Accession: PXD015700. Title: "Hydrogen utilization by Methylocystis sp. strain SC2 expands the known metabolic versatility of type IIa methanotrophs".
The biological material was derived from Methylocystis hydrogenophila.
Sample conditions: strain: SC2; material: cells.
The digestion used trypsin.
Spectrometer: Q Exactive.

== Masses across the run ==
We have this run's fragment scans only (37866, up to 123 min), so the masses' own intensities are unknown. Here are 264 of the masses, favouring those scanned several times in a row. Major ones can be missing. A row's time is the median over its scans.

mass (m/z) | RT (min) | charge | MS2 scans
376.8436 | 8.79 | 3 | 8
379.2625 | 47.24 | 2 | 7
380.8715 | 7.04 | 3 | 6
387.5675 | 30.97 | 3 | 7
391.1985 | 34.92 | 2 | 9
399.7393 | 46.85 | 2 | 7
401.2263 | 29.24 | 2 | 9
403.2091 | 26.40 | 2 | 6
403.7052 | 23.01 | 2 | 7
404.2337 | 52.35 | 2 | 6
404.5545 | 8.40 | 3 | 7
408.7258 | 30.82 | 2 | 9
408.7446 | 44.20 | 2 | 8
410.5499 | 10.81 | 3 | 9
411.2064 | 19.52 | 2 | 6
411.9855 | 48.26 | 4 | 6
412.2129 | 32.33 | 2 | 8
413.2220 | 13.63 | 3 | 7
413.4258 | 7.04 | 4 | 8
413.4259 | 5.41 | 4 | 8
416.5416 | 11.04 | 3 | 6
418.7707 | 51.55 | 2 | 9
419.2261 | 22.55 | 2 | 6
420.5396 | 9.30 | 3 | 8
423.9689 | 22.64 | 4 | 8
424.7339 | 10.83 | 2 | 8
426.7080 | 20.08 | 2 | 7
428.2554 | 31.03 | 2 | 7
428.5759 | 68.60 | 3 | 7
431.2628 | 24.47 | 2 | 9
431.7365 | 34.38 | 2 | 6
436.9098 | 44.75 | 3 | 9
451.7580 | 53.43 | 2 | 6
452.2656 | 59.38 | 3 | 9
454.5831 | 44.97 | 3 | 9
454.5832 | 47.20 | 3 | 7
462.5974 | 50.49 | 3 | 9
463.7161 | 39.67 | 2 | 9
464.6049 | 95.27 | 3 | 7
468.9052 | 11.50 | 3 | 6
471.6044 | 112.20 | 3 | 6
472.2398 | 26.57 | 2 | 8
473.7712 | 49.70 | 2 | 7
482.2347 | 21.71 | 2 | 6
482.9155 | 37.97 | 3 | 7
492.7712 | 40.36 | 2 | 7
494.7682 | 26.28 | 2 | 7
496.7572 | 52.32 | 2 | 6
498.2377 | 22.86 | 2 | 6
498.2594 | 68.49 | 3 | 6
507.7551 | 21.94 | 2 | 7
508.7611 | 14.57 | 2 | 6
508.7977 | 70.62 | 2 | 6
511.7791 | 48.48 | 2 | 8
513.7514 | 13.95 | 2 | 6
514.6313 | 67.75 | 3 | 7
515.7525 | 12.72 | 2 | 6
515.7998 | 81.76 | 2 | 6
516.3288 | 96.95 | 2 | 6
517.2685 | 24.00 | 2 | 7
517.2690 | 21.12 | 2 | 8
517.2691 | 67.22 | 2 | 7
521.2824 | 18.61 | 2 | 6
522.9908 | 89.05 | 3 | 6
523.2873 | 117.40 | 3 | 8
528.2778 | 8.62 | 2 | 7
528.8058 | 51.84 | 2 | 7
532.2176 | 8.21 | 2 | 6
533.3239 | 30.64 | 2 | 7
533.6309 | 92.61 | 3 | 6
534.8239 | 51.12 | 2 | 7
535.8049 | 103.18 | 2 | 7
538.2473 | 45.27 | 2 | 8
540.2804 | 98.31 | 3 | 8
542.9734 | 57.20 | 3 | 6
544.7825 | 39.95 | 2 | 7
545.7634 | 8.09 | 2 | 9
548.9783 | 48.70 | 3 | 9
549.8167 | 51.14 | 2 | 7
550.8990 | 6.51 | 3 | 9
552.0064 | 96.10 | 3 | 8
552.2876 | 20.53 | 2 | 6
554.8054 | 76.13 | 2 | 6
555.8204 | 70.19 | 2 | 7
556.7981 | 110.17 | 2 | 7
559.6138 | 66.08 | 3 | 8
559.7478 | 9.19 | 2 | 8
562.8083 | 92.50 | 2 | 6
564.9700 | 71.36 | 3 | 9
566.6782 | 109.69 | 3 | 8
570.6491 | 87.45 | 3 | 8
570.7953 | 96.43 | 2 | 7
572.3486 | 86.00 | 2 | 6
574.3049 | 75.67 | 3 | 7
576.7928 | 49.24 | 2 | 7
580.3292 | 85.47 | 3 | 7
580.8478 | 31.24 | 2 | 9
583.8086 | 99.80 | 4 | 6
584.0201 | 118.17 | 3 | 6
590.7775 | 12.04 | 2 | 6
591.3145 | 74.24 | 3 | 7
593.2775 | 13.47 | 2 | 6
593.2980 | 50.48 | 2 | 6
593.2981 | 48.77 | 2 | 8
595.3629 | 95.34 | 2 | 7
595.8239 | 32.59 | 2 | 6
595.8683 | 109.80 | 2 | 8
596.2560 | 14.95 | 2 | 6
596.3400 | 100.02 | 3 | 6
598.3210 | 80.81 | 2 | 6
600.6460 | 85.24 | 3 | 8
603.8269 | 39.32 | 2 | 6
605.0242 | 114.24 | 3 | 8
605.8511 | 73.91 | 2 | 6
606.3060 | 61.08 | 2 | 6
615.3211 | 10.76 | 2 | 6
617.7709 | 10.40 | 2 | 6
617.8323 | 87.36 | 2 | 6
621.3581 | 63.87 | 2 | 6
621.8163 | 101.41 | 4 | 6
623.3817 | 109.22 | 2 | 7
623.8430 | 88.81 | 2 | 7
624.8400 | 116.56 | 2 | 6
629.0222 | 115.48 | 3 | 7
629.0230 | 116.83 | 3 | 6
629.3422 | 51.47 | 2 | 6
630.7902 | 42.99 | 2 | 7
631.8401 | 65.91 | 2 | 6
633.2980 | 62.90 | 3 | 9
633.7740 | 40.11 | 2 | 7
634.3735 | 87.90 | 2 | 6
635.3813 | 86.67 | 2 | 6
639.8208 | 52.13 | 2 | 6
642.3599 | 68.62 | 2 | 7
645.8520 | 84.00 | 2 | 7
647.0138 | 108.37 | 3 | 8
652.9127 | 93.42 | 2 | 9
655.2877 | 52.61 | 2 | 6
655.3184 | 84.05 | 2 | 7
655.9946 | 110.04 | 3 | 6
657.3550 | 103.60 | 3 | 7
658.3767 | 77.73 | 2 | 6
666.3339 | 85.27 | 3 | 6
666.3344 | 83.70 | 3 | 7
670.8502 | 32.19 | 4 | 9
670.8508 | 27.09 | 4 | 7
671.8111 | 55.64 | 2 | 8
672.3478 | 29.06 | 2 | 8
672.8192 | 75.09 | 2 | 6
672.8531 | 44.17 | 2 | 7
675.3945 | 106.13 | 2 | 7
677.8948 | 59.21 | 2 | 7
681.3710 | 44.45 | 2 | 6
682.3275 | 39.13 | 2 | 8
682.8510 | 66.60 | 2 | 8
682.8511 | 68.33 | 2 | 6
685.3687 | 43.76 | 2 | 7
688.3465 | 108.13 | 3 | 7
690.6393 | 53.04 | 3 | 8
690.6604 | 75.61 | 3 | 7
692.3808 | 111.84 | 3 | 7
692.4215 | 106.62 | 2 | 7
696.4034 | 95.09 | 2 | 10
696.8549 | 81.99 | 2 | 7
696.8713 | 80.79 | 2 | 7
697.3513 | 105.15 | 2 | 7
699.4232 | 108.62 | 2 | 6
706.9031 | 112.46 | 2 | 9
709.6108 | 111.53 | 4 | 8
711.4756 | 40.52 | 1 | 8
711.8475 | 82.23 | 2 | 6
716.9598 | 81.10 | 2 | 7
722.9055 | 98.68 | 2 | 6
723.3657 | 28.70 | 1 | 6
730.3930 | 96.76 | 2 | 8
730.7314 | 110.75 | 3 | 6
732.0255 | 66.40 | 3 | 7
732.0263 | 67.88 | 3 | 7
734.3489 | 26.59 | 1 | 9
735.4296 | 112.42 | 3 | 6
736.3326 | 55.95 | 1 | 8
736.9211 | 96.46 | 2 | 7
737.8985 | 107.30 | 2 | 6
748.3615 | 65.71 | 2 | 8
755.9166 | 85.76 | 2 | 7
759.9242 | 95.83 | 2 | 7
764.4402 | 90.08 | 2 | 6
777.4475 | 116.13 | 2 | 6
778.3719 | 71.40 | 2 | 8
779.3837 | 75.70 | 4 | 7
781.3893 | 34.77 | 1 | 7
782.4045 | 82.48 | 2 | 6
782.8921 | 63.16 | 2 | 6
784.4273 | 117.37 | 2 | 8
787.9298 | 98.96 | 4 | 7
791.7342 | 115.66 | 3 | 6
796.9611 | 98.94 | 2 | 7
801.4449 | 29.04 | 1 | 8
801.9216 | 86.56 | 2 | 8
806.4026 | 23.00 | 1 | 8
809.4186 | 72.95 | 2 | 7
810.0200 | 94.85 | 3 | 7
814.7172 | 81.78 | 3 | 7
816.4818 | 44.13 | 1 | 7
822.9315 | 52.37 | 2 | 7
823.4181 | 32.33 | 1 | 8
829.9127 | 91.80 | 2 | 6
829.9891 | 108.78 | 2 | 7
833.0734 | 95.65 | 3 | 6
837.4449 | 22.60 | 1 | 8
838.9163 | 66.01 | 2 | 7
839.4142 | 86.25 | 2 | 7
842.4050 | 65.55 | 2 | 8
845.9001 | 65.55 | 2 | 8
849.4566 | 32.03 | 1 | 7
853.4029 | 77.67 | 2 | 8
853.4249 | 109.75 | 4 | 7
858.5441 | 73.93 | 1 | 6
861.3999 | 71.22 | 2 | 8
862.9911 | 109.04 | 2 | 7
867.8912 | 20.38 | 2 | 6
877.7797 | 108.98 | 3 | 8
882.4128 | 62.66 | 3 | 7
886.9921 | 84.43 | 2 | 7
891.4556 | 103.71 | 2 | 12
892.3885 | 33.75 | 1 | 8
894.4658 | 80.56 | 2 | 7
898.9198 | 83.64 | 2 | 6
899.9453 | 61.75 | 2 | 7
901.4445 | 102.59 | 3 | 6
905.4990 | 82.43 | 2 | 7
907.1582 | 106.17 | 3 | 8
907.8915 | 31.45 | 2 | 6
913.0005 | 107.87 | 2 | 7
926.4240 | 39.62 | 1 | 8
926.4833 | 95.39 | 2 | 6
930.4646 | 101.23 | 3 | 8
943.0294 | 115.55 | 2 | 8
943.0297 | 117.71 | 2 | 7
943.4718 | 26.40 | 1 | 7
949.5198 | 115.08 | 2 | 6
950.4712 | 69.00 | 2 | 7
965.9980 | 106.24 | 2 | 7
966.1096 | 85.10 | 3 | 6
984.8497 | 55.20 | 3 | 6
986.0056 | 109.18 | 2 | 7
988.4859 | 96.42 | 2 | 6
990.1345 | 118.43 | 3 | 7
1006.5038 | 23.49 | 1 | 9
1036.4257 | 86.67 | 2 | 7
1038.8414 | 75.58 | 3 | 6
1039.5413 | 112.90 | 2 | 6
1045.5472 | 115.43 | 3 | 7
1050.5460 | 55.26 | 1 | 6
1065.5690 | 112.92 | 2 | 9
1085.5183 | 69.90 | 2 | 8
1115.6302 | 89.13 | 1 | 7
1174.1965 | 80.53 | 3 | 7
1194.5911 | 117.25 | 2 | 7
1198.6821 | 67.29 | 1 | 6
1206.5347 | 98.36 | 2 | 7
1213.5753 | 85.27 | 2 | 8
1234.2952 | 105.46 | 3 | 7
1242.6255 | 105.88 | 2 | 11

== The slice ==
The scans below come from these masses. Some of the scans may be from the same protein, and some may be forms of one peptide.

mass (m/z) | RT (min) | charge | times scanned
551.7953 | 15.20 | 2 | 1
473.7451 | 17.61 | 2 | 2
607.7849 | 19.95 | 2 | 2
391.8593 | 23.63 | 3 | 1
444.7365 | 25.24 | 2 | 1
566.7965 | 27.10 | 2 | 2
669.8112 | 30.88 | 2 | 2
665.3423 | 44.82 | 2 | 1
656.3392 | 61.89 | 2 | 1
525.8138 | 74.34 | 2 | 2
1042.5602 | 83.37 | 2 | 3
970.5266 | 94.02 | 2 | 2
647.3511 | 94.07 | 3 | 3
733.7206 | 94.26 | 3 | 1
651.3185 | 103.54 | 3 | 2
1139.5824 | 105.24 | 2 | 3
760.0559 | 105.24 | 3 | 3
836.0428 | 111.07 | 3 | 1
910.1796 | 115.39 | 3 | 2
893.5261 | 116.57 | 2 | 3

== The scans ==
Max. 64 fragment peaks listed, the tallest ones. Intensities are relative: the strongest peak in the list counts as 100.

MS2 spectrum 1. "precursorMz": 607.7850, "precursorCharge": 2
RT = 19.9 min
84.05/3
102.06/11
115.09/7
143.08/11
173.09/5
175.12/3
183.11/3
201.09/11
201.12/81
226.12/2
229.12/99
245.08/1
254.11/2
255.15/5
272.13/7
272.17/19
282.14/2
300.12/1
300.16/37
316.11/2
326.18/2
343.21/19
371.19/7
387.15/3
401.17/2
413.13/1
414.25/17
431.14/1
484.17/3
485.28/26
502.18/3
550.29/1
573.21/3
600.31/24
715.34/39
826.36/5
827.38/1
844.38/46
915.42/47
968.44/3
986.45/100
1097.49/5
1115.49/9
Explained peaks: none
Call: unassigned

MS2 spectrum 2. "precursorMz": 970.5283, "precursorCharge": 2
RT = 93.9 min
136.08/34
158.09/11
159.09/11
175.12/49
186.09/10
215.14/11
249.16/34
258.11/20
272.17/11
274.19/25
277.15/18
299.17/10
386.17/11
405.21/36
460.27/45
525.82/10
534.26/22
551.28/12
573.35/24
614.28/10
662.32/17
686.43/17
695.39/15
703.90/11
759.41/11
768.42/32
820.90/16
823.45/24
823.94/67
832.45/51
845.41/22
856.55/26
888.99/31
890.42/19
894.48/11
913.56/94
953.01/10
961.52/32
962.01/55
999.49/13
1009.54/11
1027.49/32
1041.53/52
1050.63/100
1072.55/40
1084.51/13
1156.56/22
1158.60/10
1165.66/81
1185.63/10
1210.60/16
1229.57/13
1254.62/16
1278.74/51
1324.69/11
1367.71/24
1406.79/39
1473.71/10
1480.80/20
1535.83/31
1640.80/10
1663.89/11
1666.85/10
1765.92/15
Explained peaks: 175.12 -> y1; 274.19 -> y2; 460.27 -> y3; 573.35 -> y4; 686.43 -> y5; 856.55 -> y7; 913.56 -> y8; 1050.63 -> y9; 525.82 -> y9++; 1165.66 -> y10; 1278.74 -> y11; 1406.79 -> y12; 703.90 -> y12++; 1535.83 -> y13; 768.42 -> y13++; 1663.89 -> y14; 832.45 -> y14++; 888.99 -> y15++; 277.15 -> b2; 405.21 -> b3; 534.26 -> b4; 662.32 -> b5; 890.42 -> b7; 1027.49 -> b8; 1084.51 -> b9; 1254.62 -> b11; 1367.71 -> b12; 1480.80 -> b13; 1666.85 -> b14; 1765.92 -> b15; 158.09 -> y1-NH3; 695.39 -> y12-NH3++; 759.41 -> y13-H2O++; 823.45 -> y14-H2O++; 823.94 -> y14-NH3++; 249.16 -> a2; 999.49 -> a8; 961.52 -> precursor-H2O++; 962.01 -> precursor-NH3++; 258.11 -> int. QE; 386.17 -> int. QEQ; 136.08 -> imm Y; 159.09 -> imm W
Call: YLQEQLDHGGLLLWVR
Posterior probability: 0.90
Protein: General stress protein 17M-like domain-containing protein (F7D13_12020, A0ABX6EK37, Methylocystis rosea)
Further peaks fit a co-eluting peptide: NKLEGPEIDDVILGC[+57.0215]VDPVGEAGGDIAR, charge 3, m/z 970.15; its peaks: 845.41 -> y9; 1041.53 -> y11; 1156.56 -> y12; 1210.60 -> b11

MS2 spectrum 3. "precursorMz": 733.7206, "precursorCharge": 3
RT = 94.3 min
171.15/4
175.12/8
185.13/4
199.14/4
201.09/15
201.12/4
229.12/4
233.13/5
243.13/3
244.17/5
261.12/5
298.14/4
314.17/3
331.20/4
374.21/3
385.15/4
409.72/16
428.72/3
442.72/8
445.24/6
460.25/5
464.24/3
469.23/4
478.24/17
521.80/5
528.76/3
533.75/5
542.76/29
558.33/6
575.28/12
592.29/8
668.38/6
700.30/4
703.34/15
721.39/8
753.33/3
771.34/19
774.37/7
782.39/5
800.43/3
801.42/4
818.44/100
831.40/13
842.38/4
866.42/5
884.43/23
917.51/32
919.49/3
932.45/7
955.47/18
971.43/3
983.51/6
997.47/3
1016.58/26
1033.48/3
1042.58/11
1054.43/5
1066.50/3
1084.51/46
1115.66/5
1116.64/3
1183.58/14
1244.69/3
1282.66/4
Explained peaks: 244.17 -> y2; 331.20 -> y3; 445.24 -> y4; 558.33 -> y5; 721.39 -> y6; 818.44 -> y7; 409.72 -> y7++; 917.51 -> y8; 1016.58 -> y9; 1244.69 -> y11; 771.34 -> b8; 884.43 -> b9; 442.72 -> b9++; 955.47 -> b10; 478.24 -> b10++; 1084.51 -> b11; 542.76 -> b11++; 1183.58 -> b12; 592.29 -> b12++; 1282.66 -> b13; 314.17 -> y3-NH3; 800.43 -> y7-H2O; 801.42 -> y7-NH3; 753.33 -> b8-H2O; 866.42 -> b9-H2O; 469.23 -> b10-H2O++; 1066.50 -> b11-H2O; 533.75 -> b11-H2O++; 171.15 -> int. VV-CO; 185.13 -> int. AL; 199.14 -> int. VV; 201.09 -> int. AE; 201.12 -> int. EV-CO; 229.12 -> int. EV; 233.13 -> int. PY-CO; 261.12 -> int. PY; 374.21 -> int. PYL; 575.28 -> int. PYLNS
Call: SVGHSTMALAEVVVPYLNSPK
Posterior probability: 0.99
Protein: Uncharacterized protein (EHO51_03540, A0A3G8M449, Methylocystis rosea)

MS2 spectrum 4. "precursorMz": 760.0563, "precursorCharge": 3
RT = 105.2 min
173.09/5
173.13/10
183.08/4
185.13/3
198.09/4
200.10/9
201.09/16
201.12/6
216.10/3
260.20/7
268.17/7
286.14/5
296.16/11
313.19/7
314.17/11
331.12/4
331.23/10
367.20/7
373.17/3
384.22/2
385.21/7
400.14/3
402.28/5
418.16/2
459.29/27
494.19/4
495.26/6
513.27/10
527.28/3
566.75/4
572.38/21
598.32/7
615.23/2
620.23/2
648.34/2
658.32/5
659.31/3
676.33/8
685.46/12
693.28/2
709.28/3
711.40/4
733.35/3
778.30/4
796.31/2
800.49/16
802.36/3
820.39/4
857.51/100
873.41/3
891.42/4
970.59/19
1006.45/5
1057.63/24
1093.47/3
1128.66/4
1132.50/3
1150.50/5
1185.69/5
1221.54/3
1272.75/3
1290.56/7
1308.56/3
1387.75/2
Explained peaks: 260.20 -> y2; 331.23 -> y3; 402.28 -> y4; 459.29 -> y5; 572.38 -> y6; 685.46 -> y7; 800.49 -> y8; 857.51 -> y9; 970.59 -> y10; 1057.63 -> y11; 1128.66 -> y12; 1185.69 -> y13; 1387.75 -> y15; 201.09 -> b2; 314.17 -> b3; 385.21 -> b4; 513.27 -> b5; 676.33 -> b6; 733.35 -> b7; 891.42 -> b9; 1006.45 -> b10; 1093.47 -> b11; 1150.50 -> b12; 1221.54 -> b13; 1308.56 -> b14; 183.08 -> b2-H2O; 296.16 -> b3-H2O; 367.20 -> b4-H2O; 495.26 -> b5-H2O; 658.32 -> b6-H2O; 873.41 -> b9-H2O; 1132.50 -> b12-H2O; 1290.56 -> b14-H2O; 173.09 -> a2; 648.34 -> a6; 173.13 -> int. SL-CO; 185.13 -> int. AI; 198.09 -> int. GSA-H2O; 200.10 -> int. AQ; 201.12 -> int. SL; 216.10 -> int. GSA; 286.14 -> int. LGD; 313.19 -> int. IAQ; 331.12 -> int. GSAD; 373.17 -> int. SLGD; 384.22 -> int. AIAQ
Call: EAIAQYGSADSGASLGDILGAALK
Posterior probability: 0.99
Protein: 30S ribosomal protein S1 (EHO51_09570, A0A3G8M774, Methylocystis rosea)

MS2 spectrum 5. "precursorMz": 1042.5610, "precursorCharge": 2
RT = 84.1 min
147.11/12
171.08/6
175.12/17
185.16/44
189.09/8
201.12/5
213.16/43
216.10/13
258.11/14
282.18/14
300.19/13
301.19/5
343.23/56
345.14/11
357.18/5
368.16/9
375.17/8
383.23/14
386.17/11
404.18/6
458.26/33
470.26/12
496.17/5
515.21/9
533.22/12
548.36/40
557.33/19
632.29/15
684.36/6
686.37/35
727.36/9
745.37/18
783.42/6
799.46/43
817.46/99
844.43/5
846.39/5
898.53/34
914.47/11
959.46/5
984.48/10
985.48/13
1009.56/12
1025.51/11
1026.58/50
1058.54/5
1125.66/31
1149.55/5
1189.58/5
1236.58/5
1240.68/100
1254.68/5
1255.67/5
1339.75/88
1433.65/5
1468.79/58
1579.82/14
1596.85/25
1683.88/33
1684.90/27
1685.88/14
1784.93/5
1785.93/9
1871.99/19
Explained peaks: 147.11 -> y1; 343.23 -> y3; 458.26 -> y4; 557.33 -> y5; 686.37 -> y6; 799.46 -> y7; 898.53 -> y8; 1026.58 -> y9; 1125.66 -> y10; 1240.68 -> y11; 1339.75 -> y12; 1468.79 -> y13; 1596.85 -> y14; 1683.88 -> y15; 1784.93 -> y16; 1871.99 -> y17; 213.16 -> b2; 300.19 -> b3; 745.37 -> b7; 844.43 -> b8; 959.46 -> b9; 1058.54 -> b10; 1009.56 -> y9-NH3; 1579.82 -> y14-NH3; 282.18 -> b3-H2O; 383.23 -> b4-H2O; 470.26 -> b5-H2O; 727.36 -> b7-H2O; 185.16 -> a2; 171.08 -> int. ST-H2O; 189.09 -> int. ST; 216.10 -> int. SQ; 258.11 -> int. QE; 345.14 -> int. SQE; 357.18 -> int. QEV; 404.18 -> int. STSQ; 1785.93 -> y16 iso1
Call: IVSTSQEVDVQVLEVDPVK
Posterior probability: 0.99
Protein: 30S ribosomal protein S1 (EHO51_09570, A0A3G8M774, Methylocystis rosea)

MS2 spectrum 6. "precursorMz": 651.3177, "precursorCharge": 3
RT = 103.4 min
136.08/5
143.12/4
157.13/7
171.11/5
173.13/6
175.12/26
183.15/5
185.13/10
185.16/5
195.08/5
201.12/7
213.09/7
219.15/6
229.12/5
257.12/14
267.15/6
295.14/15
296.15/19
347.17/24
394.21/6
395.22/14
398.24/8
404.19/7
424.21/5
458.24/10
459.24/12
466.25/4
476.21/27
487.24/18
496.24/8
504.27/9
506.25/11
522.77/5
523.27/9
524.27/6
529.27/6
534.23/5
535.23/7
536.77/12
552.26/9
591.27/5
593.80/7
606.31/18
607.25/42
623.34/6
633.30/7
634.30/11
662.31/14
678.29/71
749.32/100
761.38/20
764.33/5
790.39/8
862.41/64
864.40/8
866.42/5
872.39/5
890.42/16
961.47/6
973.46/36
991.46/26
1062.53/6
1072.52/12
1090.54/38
Explained peaks: none
Call: unknown

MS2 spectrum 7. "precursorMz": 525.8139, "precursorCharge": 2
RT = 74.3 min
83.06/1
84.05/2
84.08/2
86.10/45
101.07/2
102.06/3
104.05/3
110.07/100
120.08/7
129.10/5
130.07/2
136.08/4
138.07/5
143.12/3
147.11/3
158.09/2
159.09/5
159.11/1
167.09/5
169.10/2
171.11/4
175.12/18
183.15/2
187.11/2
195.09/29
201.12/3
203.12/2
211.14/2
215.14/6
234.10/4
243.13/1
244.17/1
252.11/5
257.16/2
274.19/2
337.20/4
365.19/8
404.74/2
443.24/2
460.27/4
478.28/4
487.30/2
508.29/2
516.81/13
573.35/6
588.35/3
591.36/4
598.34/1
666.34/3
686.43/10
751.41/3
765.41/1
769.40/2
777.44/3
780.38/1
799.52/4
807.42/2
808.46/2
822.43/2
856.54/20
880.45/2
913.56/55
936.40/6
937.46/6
Compared with scan 2, the neutral mass is about 889.43 Da lighter. Shared peaks include scan 2's y1, y2, y3, y4, y5, y7 and y8. Moved by the same mass: that scan's b9 to 195.09 (b2 here), b11 to 365.19 (b4 here), b12 to 478.28 (b5 here), b13 to 591.36 (b6 here), b14 to 777.44 (b7 here).
Explained peaks: 175.12 -> y1; 274.19 -> y2; 460.27 -> y3; 573.35 -> y4; 686.43 -> y5; 799.52 -> y6; 856.54 -> y7; 913.56 -> y8; 195.09 -> b2; 252.11 -> b3; 365.19 -> b4; 478.28 -> b5; 591.36 -> b6; 777.44 -> b7; 158.09 -> y1-NH3; 257.16 -> y2-NH3; 443.24 -> y3-NH3; 234.10 -> b3-H2O; 167.09 -> a2; 337.20 -> a4; 516.81 -> precursor-H2O++; 143.12 -> int. GL-CO; 171.11 -> int. GL; 86.10 -> imm L/I; 110.07 -> imm H; 159.09 -> imm W
Call: HGGLLLWVR
Posterior probability: 0.99
Protein: General stress protein 17M-like domain-containing protein (F7D13_12020, A0ABX6EK37, Methylocystis rosea)

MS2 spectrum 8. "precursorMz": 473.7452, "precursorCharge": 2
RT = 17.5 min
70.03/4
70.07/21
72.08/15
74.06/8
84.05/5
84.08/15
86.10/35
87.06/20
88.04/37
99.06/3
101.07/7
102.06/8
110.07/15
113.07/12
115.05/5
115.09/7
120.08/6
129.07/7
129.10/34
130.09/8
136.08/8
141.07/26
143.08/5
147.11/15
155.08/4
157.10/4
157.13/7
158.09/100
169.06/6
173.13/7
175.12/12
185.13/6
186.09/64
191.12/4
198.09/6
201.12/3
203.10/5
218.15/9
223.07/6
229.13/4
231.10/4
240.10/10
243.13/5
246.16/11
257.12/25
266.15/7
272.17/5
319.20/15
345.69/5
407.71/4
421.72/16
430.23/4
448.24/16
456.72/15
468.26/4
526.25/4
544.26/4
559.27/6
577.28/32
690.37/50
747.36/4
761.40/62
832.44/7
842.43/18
Explained peaks: 147.11 -> y1; 218.15 -> y2; 319.20 -> y3; 448.24 -> y4; 577.28 -> y5; 690.37 -> y6; 345.69 -> y6++; 761.40 -> y7; 832.44 -> y8; 186.09 -> b2; 257.12 -> b3; 129.10 -> y1-H2O; 130.09 -> y1-NH3; 201.12 -> y2-NH3; 430.23 -> y4-H2O; 559.27 -> y5-H2O; 169.06 -> b2-NH3; 240.10 -> b3-NH3; 87.06 -> a1; 158.09 -> a2; 229.13 -> a3; 115.09 -> int. AA-CO; 143.08 -> int. AA; 157.13 -> int. AL-CO; 185.13 -> int. AL; 203.10 -> int. ET-CO; 231.10 -> int. ET; 243.13 -> int. LE; 74.06 -> imm T; 84.05 -> imm E-H2O; 84.08 -> imm K-NH3; 86.10 -> imm L/I; 102.06 -> imm E
Call: NAALEETAK
Posterior probability: 0.99
Protein: General stress protein 17M-like domain-containing protein (F7D13_12020, A0ABX6EK37, Methylocystis rosea)

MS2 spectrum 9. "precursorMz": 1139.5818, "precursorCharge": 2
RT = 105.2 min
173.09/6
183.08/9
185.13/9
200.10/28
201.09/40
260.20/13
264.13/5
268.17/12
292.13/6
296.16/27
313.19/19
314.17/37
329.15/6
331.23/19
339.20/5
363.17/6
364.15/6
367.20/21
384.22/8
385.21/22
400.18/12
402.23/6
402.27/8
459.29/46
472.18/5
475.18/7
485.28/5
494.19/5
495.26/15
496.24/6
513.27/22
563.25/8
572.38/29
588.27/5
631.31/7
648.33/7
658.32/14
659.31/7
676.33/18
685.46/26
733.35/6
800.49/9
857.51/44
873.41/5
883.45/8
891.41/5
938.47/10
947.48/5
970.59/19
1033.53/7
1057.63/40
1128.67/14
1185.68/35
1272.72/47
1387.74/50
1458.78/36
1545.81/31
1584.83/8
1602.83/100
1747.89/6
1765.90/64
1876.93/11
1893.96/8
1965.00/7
The same neutral mass as scan 4, at another charge and at about the same time. Shared peaks include that scan's y6, y7, y8, y9, y10, y11, y13 and y15.
Explained peaks: 260.20 -> y2; 331.23 -> y3; 402.27 -> y4; 459.29 -> y5; 572.38 -> y6; 685.46 -> y7; 800.49 -> y8; 857.51 -> y9; 970.59 -> y10; 1057.63 -> y11; 1185.68 -> y13; 1272.72 -> y14; 1387.74 -> y15; 1458.78 -> y16; 1545.81 -> y17; 1602.83 -> y18; 1765.90 -> y19; 883.45 -> y19++; 1893.96 -> y20; 947.48 -> y20++; 1965.00 -> y21; 201.09 -> b2; 314.17 -> b3; 385.21 -> b4; 513.27 -> b5; 676.33 -> b6; 733.35 -> b7; 891.41 -> b9; 1584.83 -> y18-H2O; 1747.89 -> y19-H2O; 1876.93 -> y20-NH3; 938.47 -> y20-H2O++; 183.08 -> b2-H2O; 296.16 -> b3-H2O; 367.20 -> b4-H2O; 495.26 -> b5-H2O; 496.24 -> b5-NH3; 658.32 -> b6-H2O; 873.41 -> b9-H2O; 173.09 -> a2; 485.28 -> a5; 648.33 -> a6; 185.13 -> int. AI; 200.10 -> int. AQ; 264.13 -> int. QY-CO; 292.13 -> int. QY; 313.19 -> int. IAQ; 363.17 -> int. AQY; 384.22 -> int. AIAQ
Call: EAIAQYGSADSGASLGDILGAALK
Posterior probability: 0.99
Protein: 30S ribosomal protein S1 (EHO51_09570, A0A3G8M774, Methylocystis rosea)

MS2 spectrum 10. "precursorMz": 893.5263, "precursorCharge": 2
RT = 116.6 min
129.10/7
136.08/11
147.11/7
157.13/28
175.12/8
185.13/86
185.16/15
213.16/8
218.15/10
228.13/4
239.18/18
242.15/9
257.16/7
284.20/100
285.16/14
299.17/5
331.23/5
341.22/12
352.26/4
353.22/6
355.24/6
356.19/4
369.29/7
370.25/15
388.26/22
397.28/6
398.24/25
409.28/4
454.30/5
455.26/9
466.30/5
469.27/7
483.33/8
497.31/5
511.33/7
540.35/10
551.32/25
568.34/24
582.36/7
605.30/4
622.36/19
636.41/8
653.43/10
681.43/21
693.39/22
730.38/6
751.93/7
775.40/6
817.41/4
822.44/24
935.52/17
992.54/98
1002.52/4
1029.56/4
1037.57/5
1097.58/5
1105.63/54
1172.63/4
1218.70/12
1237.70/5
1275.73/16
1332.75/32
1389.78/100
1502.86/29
Explained peaks: none
Call: no reliable match

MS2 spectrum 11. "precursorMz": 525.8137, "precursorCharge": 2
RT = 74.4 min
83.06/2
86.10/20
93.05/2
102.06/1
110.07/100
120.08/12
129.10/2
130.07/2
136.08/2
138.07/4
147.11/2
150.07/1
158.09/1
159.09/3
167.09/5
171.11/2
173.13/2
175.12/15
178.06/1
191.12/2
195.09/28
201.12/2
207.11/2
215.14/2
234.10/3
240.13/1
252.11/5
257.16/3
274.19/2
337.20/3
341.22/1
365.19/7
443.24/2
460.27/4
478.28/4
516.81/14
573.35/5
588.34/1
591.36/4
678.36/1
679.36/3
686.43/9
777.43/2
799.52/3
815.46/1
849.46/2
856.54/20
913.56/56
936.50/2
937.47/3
The same precursor as scan 7 and at about the same time. Recurring here: that scan's y1, y2, y3, y4, y5, y6, y7 and y8.
Explained peaks: 175.12 -> y1; 274.19 -> y2; 460.27 -> y3; 573.35 -> y4; 686.43 -> y5; 799.52 -> y6; 856.54 -> y7; 913.56 -> y8; 195.09 -> b2; 252.11 -> b3; 365.19 -> b4; 478.28 -> b5; 591.36 -> b6; 777.43 -> b7; 158.09 -> y1-NH3; 257.16 -> y2-NH3; 443.24 -> y3-NH3; 234.10 -> b3-H2O; 167.09 -> a2; 337.20 -> a4; 516.81 -> precursor-H2O++; 171.11 -> int. GL; 341.22 -> int. GGLL; 86.10 -> imm L/I; 110.07 -> imm H; 159.09 -> imm W
Call: HGGLLLWVR
Posterior probability: 0.99
Protein: General stress protein 17M-like domain-containing protein (F7D13_12020, A0ABX6EK37, Methylocystis rosea)

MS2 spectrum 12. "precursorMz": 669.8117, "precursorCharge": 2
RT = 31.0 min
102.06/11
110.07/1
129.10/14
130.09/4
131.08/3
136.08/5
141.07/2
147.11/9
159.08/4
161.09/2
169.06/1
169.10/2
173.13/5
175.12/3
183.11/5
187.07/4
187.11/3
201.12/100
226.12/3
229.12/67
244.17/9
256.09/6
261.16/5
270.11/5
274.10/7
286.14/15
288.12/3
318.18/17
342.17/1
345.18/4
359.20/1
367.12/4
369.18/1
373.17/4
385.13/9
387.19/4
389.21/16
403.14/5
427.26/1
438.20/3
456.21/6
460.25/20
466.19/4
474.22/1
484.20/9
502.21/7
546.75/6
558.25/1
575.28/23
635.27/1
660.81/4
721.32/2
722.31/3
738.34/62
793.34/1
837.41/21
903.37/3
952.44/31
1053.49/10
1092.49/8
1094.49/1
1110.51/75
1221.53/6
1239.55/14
Explained peaks: 147.11 -> y1; 261.16 -> y2; 318.18 -> y3; 389.21 -> y4; 460.25 -> y5; 575.28 -> y6; 738.34 -> y7; 837.41 -> y8; 952.44 -> y9; 1053.49 -> y10; 1110.51 -> y11; 1239.55 -> y12; 229.12 -> b2; 286.14 -> b3; 387.19 -> b4; 502.21 -> b5; 129.10 -> y1-H2O; 130.09 -> y1-NH3; 558.25 -> y6-NH3; 721.32 -> y7-NH3; 1092.49 -> y11-H2O; 546.75 -> y11-H2O++; 1221.53 -> y12-H2O; 369.18 -> b4-H2O; 484.20 -> b5-H2O; 201.12 -> a2; 359.20 -> a4; 474.22 -> a5; 660.81 -> precursor-H2O++; 131.08 -> int. GT-CO; 141.07 -> int. GT-H2O; 159.08 -> int. GT; 169.06 -> int. EG-H2O; 187.07 -> int. EG; 256.09 -> int. GTD-H2O; 270.11 -> int. EGT-H2O; 274.10 -> int. GTD; 288.12 -> int. EGT; 373.17 -> int. GTDV; 403.14 -> int. EGTD; 102.06 -> imm E; 136.08 -> imm Y
Call: VEGTDVYDAAGNK
Posterior probability: 0.99
Protein: PRC-barrel domain containing protein (F7D13_01915, A0ABX6EFZ4, Methylocystis rosea)

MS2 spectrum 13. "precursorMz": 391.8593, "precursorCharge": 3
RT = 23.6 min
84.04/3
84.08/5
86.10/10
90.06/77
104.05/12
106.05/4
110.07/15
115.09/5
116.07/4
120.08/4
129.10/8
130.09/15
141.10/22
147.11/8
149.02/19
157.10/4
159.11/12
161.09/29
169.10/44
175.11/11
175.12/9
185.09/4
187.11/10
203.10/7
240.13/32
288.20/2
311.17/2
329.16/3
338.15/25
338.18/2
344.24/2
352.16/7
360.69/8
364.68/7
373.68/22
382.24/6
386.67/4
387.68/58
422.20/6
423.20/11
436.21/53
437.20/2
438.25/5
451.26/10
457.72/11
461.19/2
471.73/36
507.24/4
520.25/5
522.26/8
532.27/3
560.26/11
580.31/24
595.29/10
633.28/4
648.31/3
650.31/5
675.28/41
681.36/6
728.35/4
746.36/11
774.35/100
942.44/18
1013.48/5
Explained peaks: 90.06 -> y1; 161.09 -> y2; 352.16 -> b3; 423.20 -> b4; 560.26 -> b5; 675.28 -> b6; 338.15 -> b6++; 774.35 -> b7; 387.68 -> b7++; 436.21 -> b8++; 942.44 -> b9; 471.73 -> b9++; 1013.48 -> b10; 507.24 -> b10++; 187.11 -> a2; 532.27 -> a5; 746.36 -> a7; 141.10 -> int. PA-CO; 169.10 -> int. PA; 240.13 -> int. PAA; 311.17 -> int. PAAA; 461.19 -> int. HAHD; 110.07 -> imm H
Call: DVHAHDVPAAAA
Posterior probability: 0.99
Protein: General stress protein 17M-like domain-containing protein (F7D13_12020, A0ABX6EK37, Methylocystis rosea)

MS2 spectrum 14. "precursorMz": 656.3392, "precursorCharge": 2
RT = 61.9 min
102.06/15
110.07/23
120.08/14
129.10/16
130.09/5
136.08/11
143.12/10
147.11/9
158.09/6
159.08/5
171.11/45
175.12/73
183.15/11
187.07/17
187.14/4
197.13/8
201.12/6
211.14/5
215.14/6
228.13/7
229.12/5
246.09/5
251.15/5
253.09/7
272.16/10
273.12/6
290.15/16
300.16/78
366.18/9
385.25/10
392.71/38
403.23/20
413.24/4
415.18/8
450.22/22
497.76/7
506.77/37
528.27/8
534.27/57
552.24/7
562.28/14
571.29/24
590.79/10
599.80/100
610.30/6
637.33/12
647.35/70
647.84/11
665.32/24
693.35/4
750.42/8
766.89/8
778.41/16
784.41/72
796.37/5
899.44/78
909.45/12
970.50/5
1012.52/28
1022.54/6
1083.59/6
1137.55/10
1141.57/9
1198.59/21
Explained peaks: 175.12 -> y1; 290.15 -> y2; 403.23 -> y3; 534.27 -> y4; 647.35 -> y5; 784.41 -> y6; 392.71 -> y6++; 899.44 -> y7; 450.22 -> y7++; 1012.52 -> y8; 506.77 -> y8++; 1141.57 -> y9; 571.29 -> y9++; 1198.59 -> y10; 599.80 -> y10++; 171.11 -> b2; 300.16 -> b3; 413.24 -> b4; 528.27 -> b5; 665.32 -> b6; 778.41 -> b7; 909.45 -> b8; 1022.54 -> b9; 1137.55 -> b10; 158.09 -> y1-NH3; 273.12 -> y2-NH3; 497.76 -> y8-H2O++; 562.28 -> y9-H2O++; 590.79 -> y10-H2O++; 143.12 -> a2; 272.16 -> a3; 385.25 -> a4; 637.33 -> a6; 750.42 -> a7; 159.08 -> int. GE-CO; 187.07 -> int. GE; 201.12 -> int. ID-CO; 229.12 -> int. ID; 251.15 -> int. HL; 253.09 -> int. DH; 366.18 -> int. IDH; 415.18 -> int. GEID; 102.06 -> imm E; 110.07 -> imm H
Call: IGEIDHLMIDR
Posterior probability: 0.99
Protein: PRC-barrel domain containing protein (F7D13_01915, A0ABX6EFZ4, Methylocystis rosea)

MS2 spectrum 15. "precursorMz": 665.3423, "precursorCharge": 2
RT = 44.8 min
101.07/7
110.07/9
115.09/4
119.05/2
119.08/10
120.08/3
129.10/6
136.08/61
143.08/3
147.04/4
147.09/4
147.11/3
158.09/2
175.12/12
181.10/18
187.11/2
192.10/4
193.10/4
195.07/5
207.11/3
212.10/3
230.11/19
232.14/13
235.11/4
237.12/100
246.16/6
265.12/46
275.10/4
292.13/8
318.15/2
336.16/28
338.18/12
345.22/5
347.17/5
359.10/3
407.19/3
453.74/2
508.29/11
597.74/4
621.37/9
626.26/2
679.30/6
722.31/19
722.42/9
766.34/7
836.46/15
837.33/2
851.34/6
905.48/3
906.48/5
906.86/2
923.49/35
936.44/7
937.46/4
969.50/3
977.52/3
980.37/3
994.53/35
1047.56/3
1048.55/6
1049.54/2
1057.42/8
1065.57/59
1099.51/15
Explained peaks: 175.12 -> y1; 246.16 -> y2; 345.22 -> y3; 508.29 -> y4; 621.37 -> y5; 722.42 -> y6; 836.46 -> y7; 923.49 -> y8; 994.53 -> y9; 1065.57 -> y10; 265.12 -> b2; 336.16 -> b3; 407.19 -> b4; 158.09 -> y1-NH3; 905.48 -> y8-H2O; 1047.56 -> y10-H2O; 1048.55 -> y10-NH3; 318.15 -> b3-H2O; 237.12 -> a2; 115.09 -> int. AA-CO; 143.08 -> int. AA; 207.11 -> int. YA-CO; 212.10 -> int. AAS-H2O; 230.11 -> int. AAS; 235.11 -> int. YA; 136.08 -> imm Y
Call: TYAASNTIYVAR
Posterior probability: 0.99
Protein: Uncharacterized protein (EHO51_03540, A0A3G8M449, Methylocystis rosea)

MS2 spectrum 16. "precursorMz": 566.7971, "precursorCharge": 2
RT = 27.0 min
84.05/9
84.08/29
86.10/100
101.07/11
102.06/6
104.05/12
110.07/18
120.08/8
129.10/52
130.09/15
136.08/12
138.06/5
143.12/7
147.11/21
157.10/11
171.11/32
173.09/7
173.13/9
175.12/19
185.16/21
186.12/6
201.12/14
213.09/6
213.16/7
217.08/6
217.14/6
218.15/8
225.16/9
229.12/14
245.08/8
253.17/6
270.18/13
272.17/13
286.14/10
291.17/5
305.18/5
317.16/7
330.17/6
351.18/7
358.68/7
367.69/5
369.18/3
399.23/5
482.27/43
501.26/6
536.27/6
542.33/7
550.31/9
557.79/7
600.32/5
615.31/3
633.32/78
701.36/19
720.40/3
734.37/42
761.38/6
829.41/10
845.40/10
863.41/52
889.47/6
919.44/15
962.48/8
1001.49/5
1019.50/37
Explained peaks: 147.11 -> y1; 218.15 -> y2; 305.18 -> y3; 536.27 -> y6; 633.32 -> y7; 317.16 -> y7++; 734.37 -> y8; 367.69 -> y8++; 863.41 -> y9; 962.48 -> y10; 1019.50 -> y11; 171.11 -> b2; 270.18 -> b3; 399.23 -> b4; 129.10 -> y1-H2O; 130.09 -> y1-NH3; 201.12 -> y2-NH3; 615.31 -> y7-H2O; 358.68 -> y8-H2O++; 845.40 -> y9-H2O; 1001.49 -> y11-H2O; 143.12 -> a2; 557.79 -> precursor-H2O++; 157.10 -> int. GV; 229.12 -> int. VE; 286.14 -> int. GVE; 330.17 -> int. VET; 84.05 -> imm E-H2O; 84.08 -> imm K-NH3; 86.10 -> imm L/I; 102.06 -> imm E
Call: IGVETPSGSSAK
Posterior probability: 0.99
Protein: DUF58 domain-containing protein (F7D13_08090, A0ABX6EGV4, Methylocystis rosea)

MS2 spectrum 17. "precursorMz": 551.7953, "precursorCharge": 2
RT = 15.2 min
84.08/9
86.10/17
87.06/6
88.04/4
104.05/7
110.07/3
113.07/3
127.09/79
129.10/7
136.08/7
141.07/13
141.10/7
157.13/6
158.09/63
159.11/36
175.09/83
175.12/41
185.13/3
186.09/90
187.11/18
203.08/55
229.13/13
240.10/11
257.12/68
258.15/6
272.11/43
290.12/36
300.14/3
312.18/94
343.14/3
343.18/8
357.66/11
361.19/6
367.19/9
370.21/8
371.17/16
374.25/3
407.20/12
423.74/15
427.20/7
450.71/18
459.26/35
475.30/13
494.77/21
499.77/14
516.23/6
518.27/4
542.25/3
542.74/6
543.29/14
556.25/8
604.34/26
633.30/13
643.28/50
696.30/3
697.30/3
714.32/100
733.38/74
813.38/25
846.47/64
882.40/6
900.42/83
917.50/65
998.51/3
Against scan 8, this peptide measures about 156.10 Da heavier. Recurring here: scan 8's b2 and b3. Moved by the same mass: that scan's y2 to 374.25 (y3 here), y3 to 475.30 (y4 here), y4 to 604.34 (y5 here), y5 to 733.38 (y6 here), y6 to 846.47 (y7 here).
Explained peaks: 175.12 -> y1; 374.25 -> y3; 475.30 -> y4; 604.34 -> y5; 733.38 -> y6; 367.19 -> y6++; 846.47 -> y7; 423.74 -> y7++; 917.50 -> y8; 459.26 -> y8++; 494.77 -> y9++; 186.09 -> b2; 257.12 -> b3; 370.21 -> b4; 240.10 -> b3-NH3; 87.06 -> a1; 158.09 -> a2; 229.13 -> a3; 157.13 -> int. AL-CO; 185.13 -> int. AL; 84.08 -> imm K-NH3; 86.10 -> imm L/I
Call: NAALEETAKR
Posterior probability: 0.99
Protein: General stress protein 17M-like domain-containing protein (F7D13_12020, A0ABX6EK37, Methylocystis rosea)

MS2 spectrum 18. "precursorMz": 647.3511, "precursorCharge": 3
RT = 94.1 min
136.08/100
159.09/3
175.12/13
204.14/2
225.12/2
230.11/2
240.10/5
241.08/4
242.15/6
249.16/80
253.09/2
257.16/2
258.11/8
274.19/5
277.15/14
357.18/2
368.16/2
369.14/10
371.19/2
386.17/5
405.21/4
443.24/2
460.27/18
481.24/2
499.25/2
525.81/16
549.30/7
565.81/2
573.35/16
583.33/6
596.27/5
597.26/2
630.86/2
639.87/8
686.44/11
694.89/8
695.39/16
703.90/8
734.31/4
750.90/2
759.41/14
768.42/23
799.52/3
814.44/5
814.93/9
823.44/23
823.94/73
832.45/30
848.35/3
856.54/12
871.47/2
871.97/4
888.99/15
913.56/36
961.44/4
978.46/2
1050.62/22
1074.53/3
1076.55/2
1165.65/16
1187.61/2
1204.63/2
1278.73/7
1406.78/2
The same neutral mass as scan 2, in a different charge state and at about the same time. Shared peaks include scan 2's y9++, y10, y11, y12, y12++, y13++, y14++ and y15++.
Explained peaks: 175.12 -> y1; 274.19 -> y2; 460.27 -> y3; 573.35 -> y4; 686.44 -> y5; 799.52 -> y6; 856.54 -> y7; 913.56 -> y8; 1050.62 -> y9; 525.81 -> y9++; 1165.65 -> y10; 583.33 -> y10++; 1278.73 -> y11; 639.87 -> y11++; 1406.78 -> y12; 703.90 -> y12++; 768.42 -> y13++; 832.45 -> y14++; 888.99 -> y15++; 277.15 -> b2; 405.21 -> b3; 257.16 -> y2-NH3; 443.24 -> y3-NH3; 630.86 -> y11-H2O++; 694.89 -> y12-H2O++; 695.39 -> y12-NH3++; 759.41 -> y13-H2O++; 823.44 -> y14-H2O++; 823.94 -> y14-NH3++; 249.16 -> a2; 230.11 -> int. QE-CO; 240.10 -> int. QE-H2O; 242.15 -> int. LQ; 253.09 -> int. DH; 258.11 -> int. QE; 357.18 -> int. QLD; 368.16 -> int. QEQ-H2O; 371.19 -> int. LQE; 386.17 -> int. QEQ; 499.25 -> int. LQEQ; 136.08 -> imm Y; 159.09 -> imm W
Call: YLQEQLDHGGLLLWVR
Posterior probability: 0.99
Protein: General stress protein 17M-like domain-containing protein (F7D13_12020, A0ABX6EK37, Methylocystis rosea)

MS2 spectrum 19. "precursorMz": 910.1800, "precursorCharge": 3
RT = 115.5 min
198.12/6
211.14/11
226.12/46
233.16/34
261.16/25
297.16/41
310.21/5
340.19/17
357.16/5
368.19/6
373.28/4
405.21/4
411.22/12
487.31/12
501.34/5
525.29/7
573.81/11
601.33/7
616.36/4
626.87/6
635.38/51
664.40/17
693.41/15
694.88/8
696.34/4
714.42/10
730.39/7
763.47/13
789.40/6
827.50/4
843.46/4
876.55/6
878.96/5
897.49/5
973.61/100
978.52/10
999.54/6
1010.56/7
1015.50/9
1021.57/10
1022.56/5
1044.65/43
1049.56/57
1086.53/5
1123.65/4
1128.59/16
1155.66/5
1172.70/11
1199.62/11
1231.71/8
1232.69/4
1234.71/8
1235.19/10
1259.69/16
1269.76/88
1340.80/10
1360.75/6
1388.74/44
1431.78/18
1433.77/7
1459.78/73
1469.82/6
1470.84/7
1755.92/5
Explained peaks: 373.28 -> y3; 501.34 -> y4; 664.40 -> y5; 763.47 -> y6; 876.55 -> y7; 973.61 -> y8; 487.31 -> y8++; 1044.65 -> y9; 1172.70 -> y10; 1269.76 -> y11; 635.38 -> y11++; 1340.80 -> y12; 1469.82 -> y13; 261.16 -> b2; 693.41 -> b5; 978.52 -> b8; 1049.56 -> b9; 525.29 -> b9++; 573.81 -> b10++; 1259.69 -> b11; 1388.74 -> b12; 694.88 -> b12++; 1459.78 -> b13; 730.39 -> b13++; 1755.92 -> b16; 1155.66 -> y10-NH3; 626.87 -> y11-NH3++; 1128.59 -> b10-H2O; 233.16 -> a2; 1021.57 -> a9; 1231.71 -> a11; 1360.75 -> a12; 1431.78 -> a13; 198.12 -> int. PQ-CO; 211.14 -> int. PI; 226.12 -> int. PQ; 297.16 -> int. APQ; 310.21 -> int. PIV; 340.19 -> int. PIE; 357.16 -> int. PGMA; 368.19 -> int. APQA; 405.21 -> int. YQL; 411.22 -> int. APIE; 601.33 -> int. PIVYQ; 714.42 -> int. PIVYQL
Call: FILYRPGMAPIEAPQAPIVYQLLK
Posterior probability: 0.99
Protein: Uncharacterized protein (EHO51_03540, A0A3G8M449, Methylocystis rosea)

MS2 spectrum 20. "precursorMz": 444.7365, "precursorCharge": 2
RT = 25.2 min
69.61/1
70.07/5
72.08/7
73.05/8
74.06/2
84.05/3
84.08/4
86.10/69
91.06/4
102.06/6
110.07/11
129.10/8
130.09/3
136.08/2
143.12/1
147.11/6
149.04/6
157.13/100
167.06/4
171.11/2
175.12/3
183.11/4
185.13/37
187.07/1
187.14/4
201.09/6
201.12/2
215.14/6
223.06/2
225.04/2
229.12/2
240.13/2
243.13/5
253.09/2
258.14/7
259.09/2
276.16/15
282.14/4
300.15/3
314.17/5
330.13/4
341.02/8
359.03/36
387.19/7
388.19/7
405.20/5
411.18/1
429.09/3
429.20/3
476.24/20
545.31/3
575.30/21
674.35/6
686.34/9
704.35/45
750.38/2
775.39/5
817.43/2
Explained peaks: 147.11 -> y1; 276.16 -> y2; 405.20 -> y3; 476.24 -> y4; 575.30 -> y5; 704.35 -> y6; 817.43 -> y7; 185.13 -> b2; 314.17 -> b3; 129.10 -> y1-H2O; 130.09 -> y1-NH3; 258.14 -> y2-H2O; 387.19 -> y3-H2O; 686.34 -> y6-H2O; 157.13 -> a2; 143.12 -> int. VA-CO; 171.11 -> int. VA; 201.09 -> int. AE; 201.12 -> int. EV-CO; 215.14 -> int. LE-CO; 229.12 -> int. EV; 243.13 -> int. LE; 259.09 -> int. EE; 282.14 -> int. EVA-H2O; 300.15 -> int. EVA; 330.13 -> int. AEE; 429.20 -> int. EVAE; 72.08 -> imm V; 84.05 -> imm E-H2O; 84.08 -> imm K-NH3; 86.10 -> imm L/I; 102.06 -> imm E
Call: ALEVAEEK
Posterior probability: 0.99
Protein: 30S ribosomal protein S1 (EHO51_09570, A0A3G8M774, Methylocystis rosea)

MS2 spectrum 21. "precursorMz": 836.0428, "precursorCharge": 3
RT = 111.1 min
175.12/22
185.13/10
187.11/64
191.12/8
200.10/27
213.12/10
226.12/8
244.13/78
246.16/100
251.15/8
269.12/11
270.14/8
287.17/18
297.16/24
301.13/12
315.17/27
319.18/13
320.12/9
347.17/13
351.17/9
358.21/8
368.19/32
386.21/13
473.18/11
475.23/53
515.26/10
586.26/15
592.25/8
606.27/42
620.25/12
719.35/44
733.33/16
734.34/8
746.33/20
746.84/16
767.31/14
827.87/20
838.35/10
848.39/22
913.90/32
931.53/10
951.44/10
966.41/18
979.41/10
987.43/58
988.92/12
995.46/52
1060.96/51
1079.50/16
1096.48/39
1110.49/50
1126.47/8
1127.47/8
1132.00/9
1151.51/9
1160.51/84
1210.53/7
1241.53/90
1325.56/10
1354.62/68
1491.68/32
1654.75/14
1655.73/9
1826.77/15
Explained peaks: 175.12 -> y1; 246.16 -> y2; 475.23 -> y5; 606.27 -> y6; 719.35 -> y7; 848.39 -> y8; 995.46 -> y9; 1110.49 -> y10; 1241.53 -> y11; 1354.62 -> y12; 1491.68 -> y13; 827.87 -> y14++; 1826.77 -> y16; 913.90 -> y16++; 987.43 -> y17++; 1060.96 -> y18++; 1096.48 -> y19++; 1132.00 -> y20++; 1160.51 -> y21++; 187.11 -> b2; 244.13 -> b3; 315.17 -> b4; 386.21 -> b5; 1151.51 -> y21-H2O++; 226.12 -> b3-H2O; 297.16 -> b4-H2O; 368.19 -> b5-H2O; 515.26 -> b6-H2O; 287.17 -> a4; 358.21 -> a5; 200.10 -> int. GAA; 251.15 -> int. HL; 301.13 -> int. YH; 320.12 -> int. FGD; 347.17 -> int. GAAF; 473.18 -> int. GDYH
Call: SVGAAFFGDYHLMDFELMGGDAR
Posterior probability: 0.99
Protein: Uncharacterized protein (EHO51_03540, A0A3G8M449, Methylocystis rosea)

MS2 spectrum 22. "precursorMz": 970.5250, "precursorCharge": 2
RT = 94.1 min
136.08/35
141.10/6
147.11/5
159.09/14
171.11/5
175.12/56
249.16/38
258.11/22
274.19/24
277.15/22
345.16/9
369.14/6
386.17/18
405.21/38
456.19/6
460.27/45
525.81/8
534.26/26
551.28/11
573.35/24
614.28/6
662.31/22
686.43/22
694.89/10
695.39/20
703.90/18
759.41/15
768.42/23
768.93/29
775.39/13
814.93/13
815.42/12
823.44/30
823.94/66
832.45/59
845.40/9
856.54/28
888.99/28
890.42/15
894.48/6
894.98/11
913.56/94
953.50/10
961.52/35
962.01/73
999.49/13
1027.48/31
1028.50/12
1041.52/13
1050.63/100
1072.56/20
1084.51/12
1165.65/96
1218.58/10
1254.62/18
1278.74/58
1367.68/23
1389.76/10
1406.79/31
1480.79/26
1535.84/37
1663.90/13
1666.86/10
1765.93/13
The same neutral mass as scan 18, at another charge and at about the same time. Shared peaks include scan 18's y9++, y10, y11, y12, y12++, y13++, y14++ and y15++.
Explained peaks: 175.12 -> y1; 274.19 -> y2; 460.27 -> y3; 573.35 -> y4; 686.43 -> y5; 856.54 -> y7; 913.56 -> y8; 1050.63 -> y9; 525.81 -> y9++; 1165.65 -> y10; 1278.74 -> y11; 1406.79 -> y12; 703.90 -> y12++; 1535.84 -> y13; 768.42 -> y13++; 1663.90 -> y14; 832.45 -> y14++; 888.99 -> y15++; 277.15 -> b2; 405.21 -> b3; 534.26 -> b4; 662.31 -> b5; 775.39 -> b6; 890.42 -> b7; 1027.48 -> b8; 1084.51 -> b9; 1254.62 -> b11; 1367.68 -> b12; 1480.79 -> b13; 1666.86 -> b14; 1765.93 -> b15; 1389.76 -> y12-NH3; 694.89 -> y12-H2O++; 695.39 -> y12-NH3++; 759.41 -> y13-H2O++; 823.44 -> y14-H2O++; 823.94 -> y14-NH3++; 249.16 -> a2; 999.49 -> a8; 961.52 -> precursor-H2O++; 962.01 -> precursor-NH3++; 171.11 -> int. GL; 258.11 -> int. QE; 386.17 -> int. QEQ; 136.08 -> imm Y; 159.09 -> imm W; 768.93 -> y13++ iso1
Call: YLQEQLDHGGLLLWVR
Posterior probability: 0.99
Protein: General stress protein 17M-like domain-containing protein (F7D13_12020, A0ABX6EK37, Methylocystis rosea)

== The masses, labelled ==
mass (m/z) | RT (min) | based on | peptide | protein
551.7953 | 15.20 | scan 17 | NAALEETAKR | General stress protein 17M-like domain-containing protein (A0ABX6EK37)
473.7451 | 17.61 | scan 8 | NAALEETAK | General stress protein 17M-like domain-containing protein (A0ABX6EK37)
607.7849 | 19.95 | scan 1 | not assigned | -
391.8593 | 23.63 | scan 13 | DVHAHDVPAAAA | General stress protein 17M-like domain-containing protein (A0ABX6EK37)
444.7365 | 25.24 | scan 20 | ALEVAEEK | 30S ribosomal protein S1 (A0A3G8M774)
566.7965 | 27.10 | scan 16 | IGVETPSGSSAK | DUF58 domain-containing protein (A0ABX6EGV4)
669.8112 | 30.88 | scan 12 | VEGTDVYDAAGNK | PRC-barrel domain containing protein (A0ABX6EFZ4)
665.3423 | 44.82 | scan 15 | TYAASNTIYVAR | Uncharacterized protein (A0A3G8M449)
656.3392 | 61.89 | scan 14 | IGEIDHLMIDR | PRC-barrel domain containing protein (A0ABX6EFZ4)
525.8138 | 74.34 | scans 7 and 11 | HGGLLLWVR | General stress protein 17M-like domain-containing protein (A0ABX6EK37)
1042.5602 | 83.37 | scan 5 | IVSTSQEVDVQVLEVDPVK | 30S ribosomal protein S1 (A0A3G8M774)
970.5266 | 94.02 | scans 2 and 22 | YLQEQLDHGGLLLWVR | General stress protein 17M-like domain-containing protein (A0ABX6EK37)
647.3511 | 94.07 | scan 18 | YLQEQLDHGGLLLWVR | General stress protein 17M-like domain-containing protein (A0ABX6EK37)
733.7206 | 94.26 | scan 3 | SVGHSTMALAEVVVPYLNSPK | Uncharacterized protein (A0A3G8M449)
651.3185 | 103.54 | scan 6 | not assigned | -
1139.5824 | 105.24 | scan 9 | EAIAQYGSADSGASLGDILGAALK | 30S ribosomal protein S1 (A0A3G8M774)
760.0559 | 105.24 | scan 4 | EAIAQYGSADSGASLGDILGAALK | 30S ribosomal protein S1 (A0A3G8M774)
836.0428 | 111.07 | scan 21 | SVGAAFFGDYHLMDFELMGGDAR | Uncharacterized protein (A0A3G8M449)
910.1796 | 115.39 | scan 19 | FILYRPGMAPIEAPQAPIVYQLLK | Uncharacterized protein (A0A3G8M449)
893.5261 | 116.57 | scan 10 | not assigned | -

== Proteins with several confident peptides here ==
- Scans 2, 7, 8, 11, 13, 17, 18 and 22: 5 peptides of General stress protein 17M-like domain-containing protein (F7D13_12020, A0ABX6EK37, Methylocystis rosea). These scans cover residues 139-154, 157-166 and 175-186 of its 186 residues.
- Scans 3, 15, 19 and 21: 4 peptides of Uncharacterized protein (EHO51_03540, A0A3G8M449, Methylocystis rosea). These scans cover residues 96-140, 244-255 and 304-326 of its 370 residues.
- Scans 4, 5, 9 and 20: 3 peptides of 30S ribosomal protein S1 (EHO51_09570, A0A3G8M774, Methylocystis rosea). These scans cover residues 330-348 and 535-566 of its 581 residues.
- Scans 12 and 14: 2 peptides of PRC-barrel domain containing protein (F7D13_01915, A0ABX6EFZ4, Methylocystis rosea). These scans cover residues 16-39 of its 130 residues.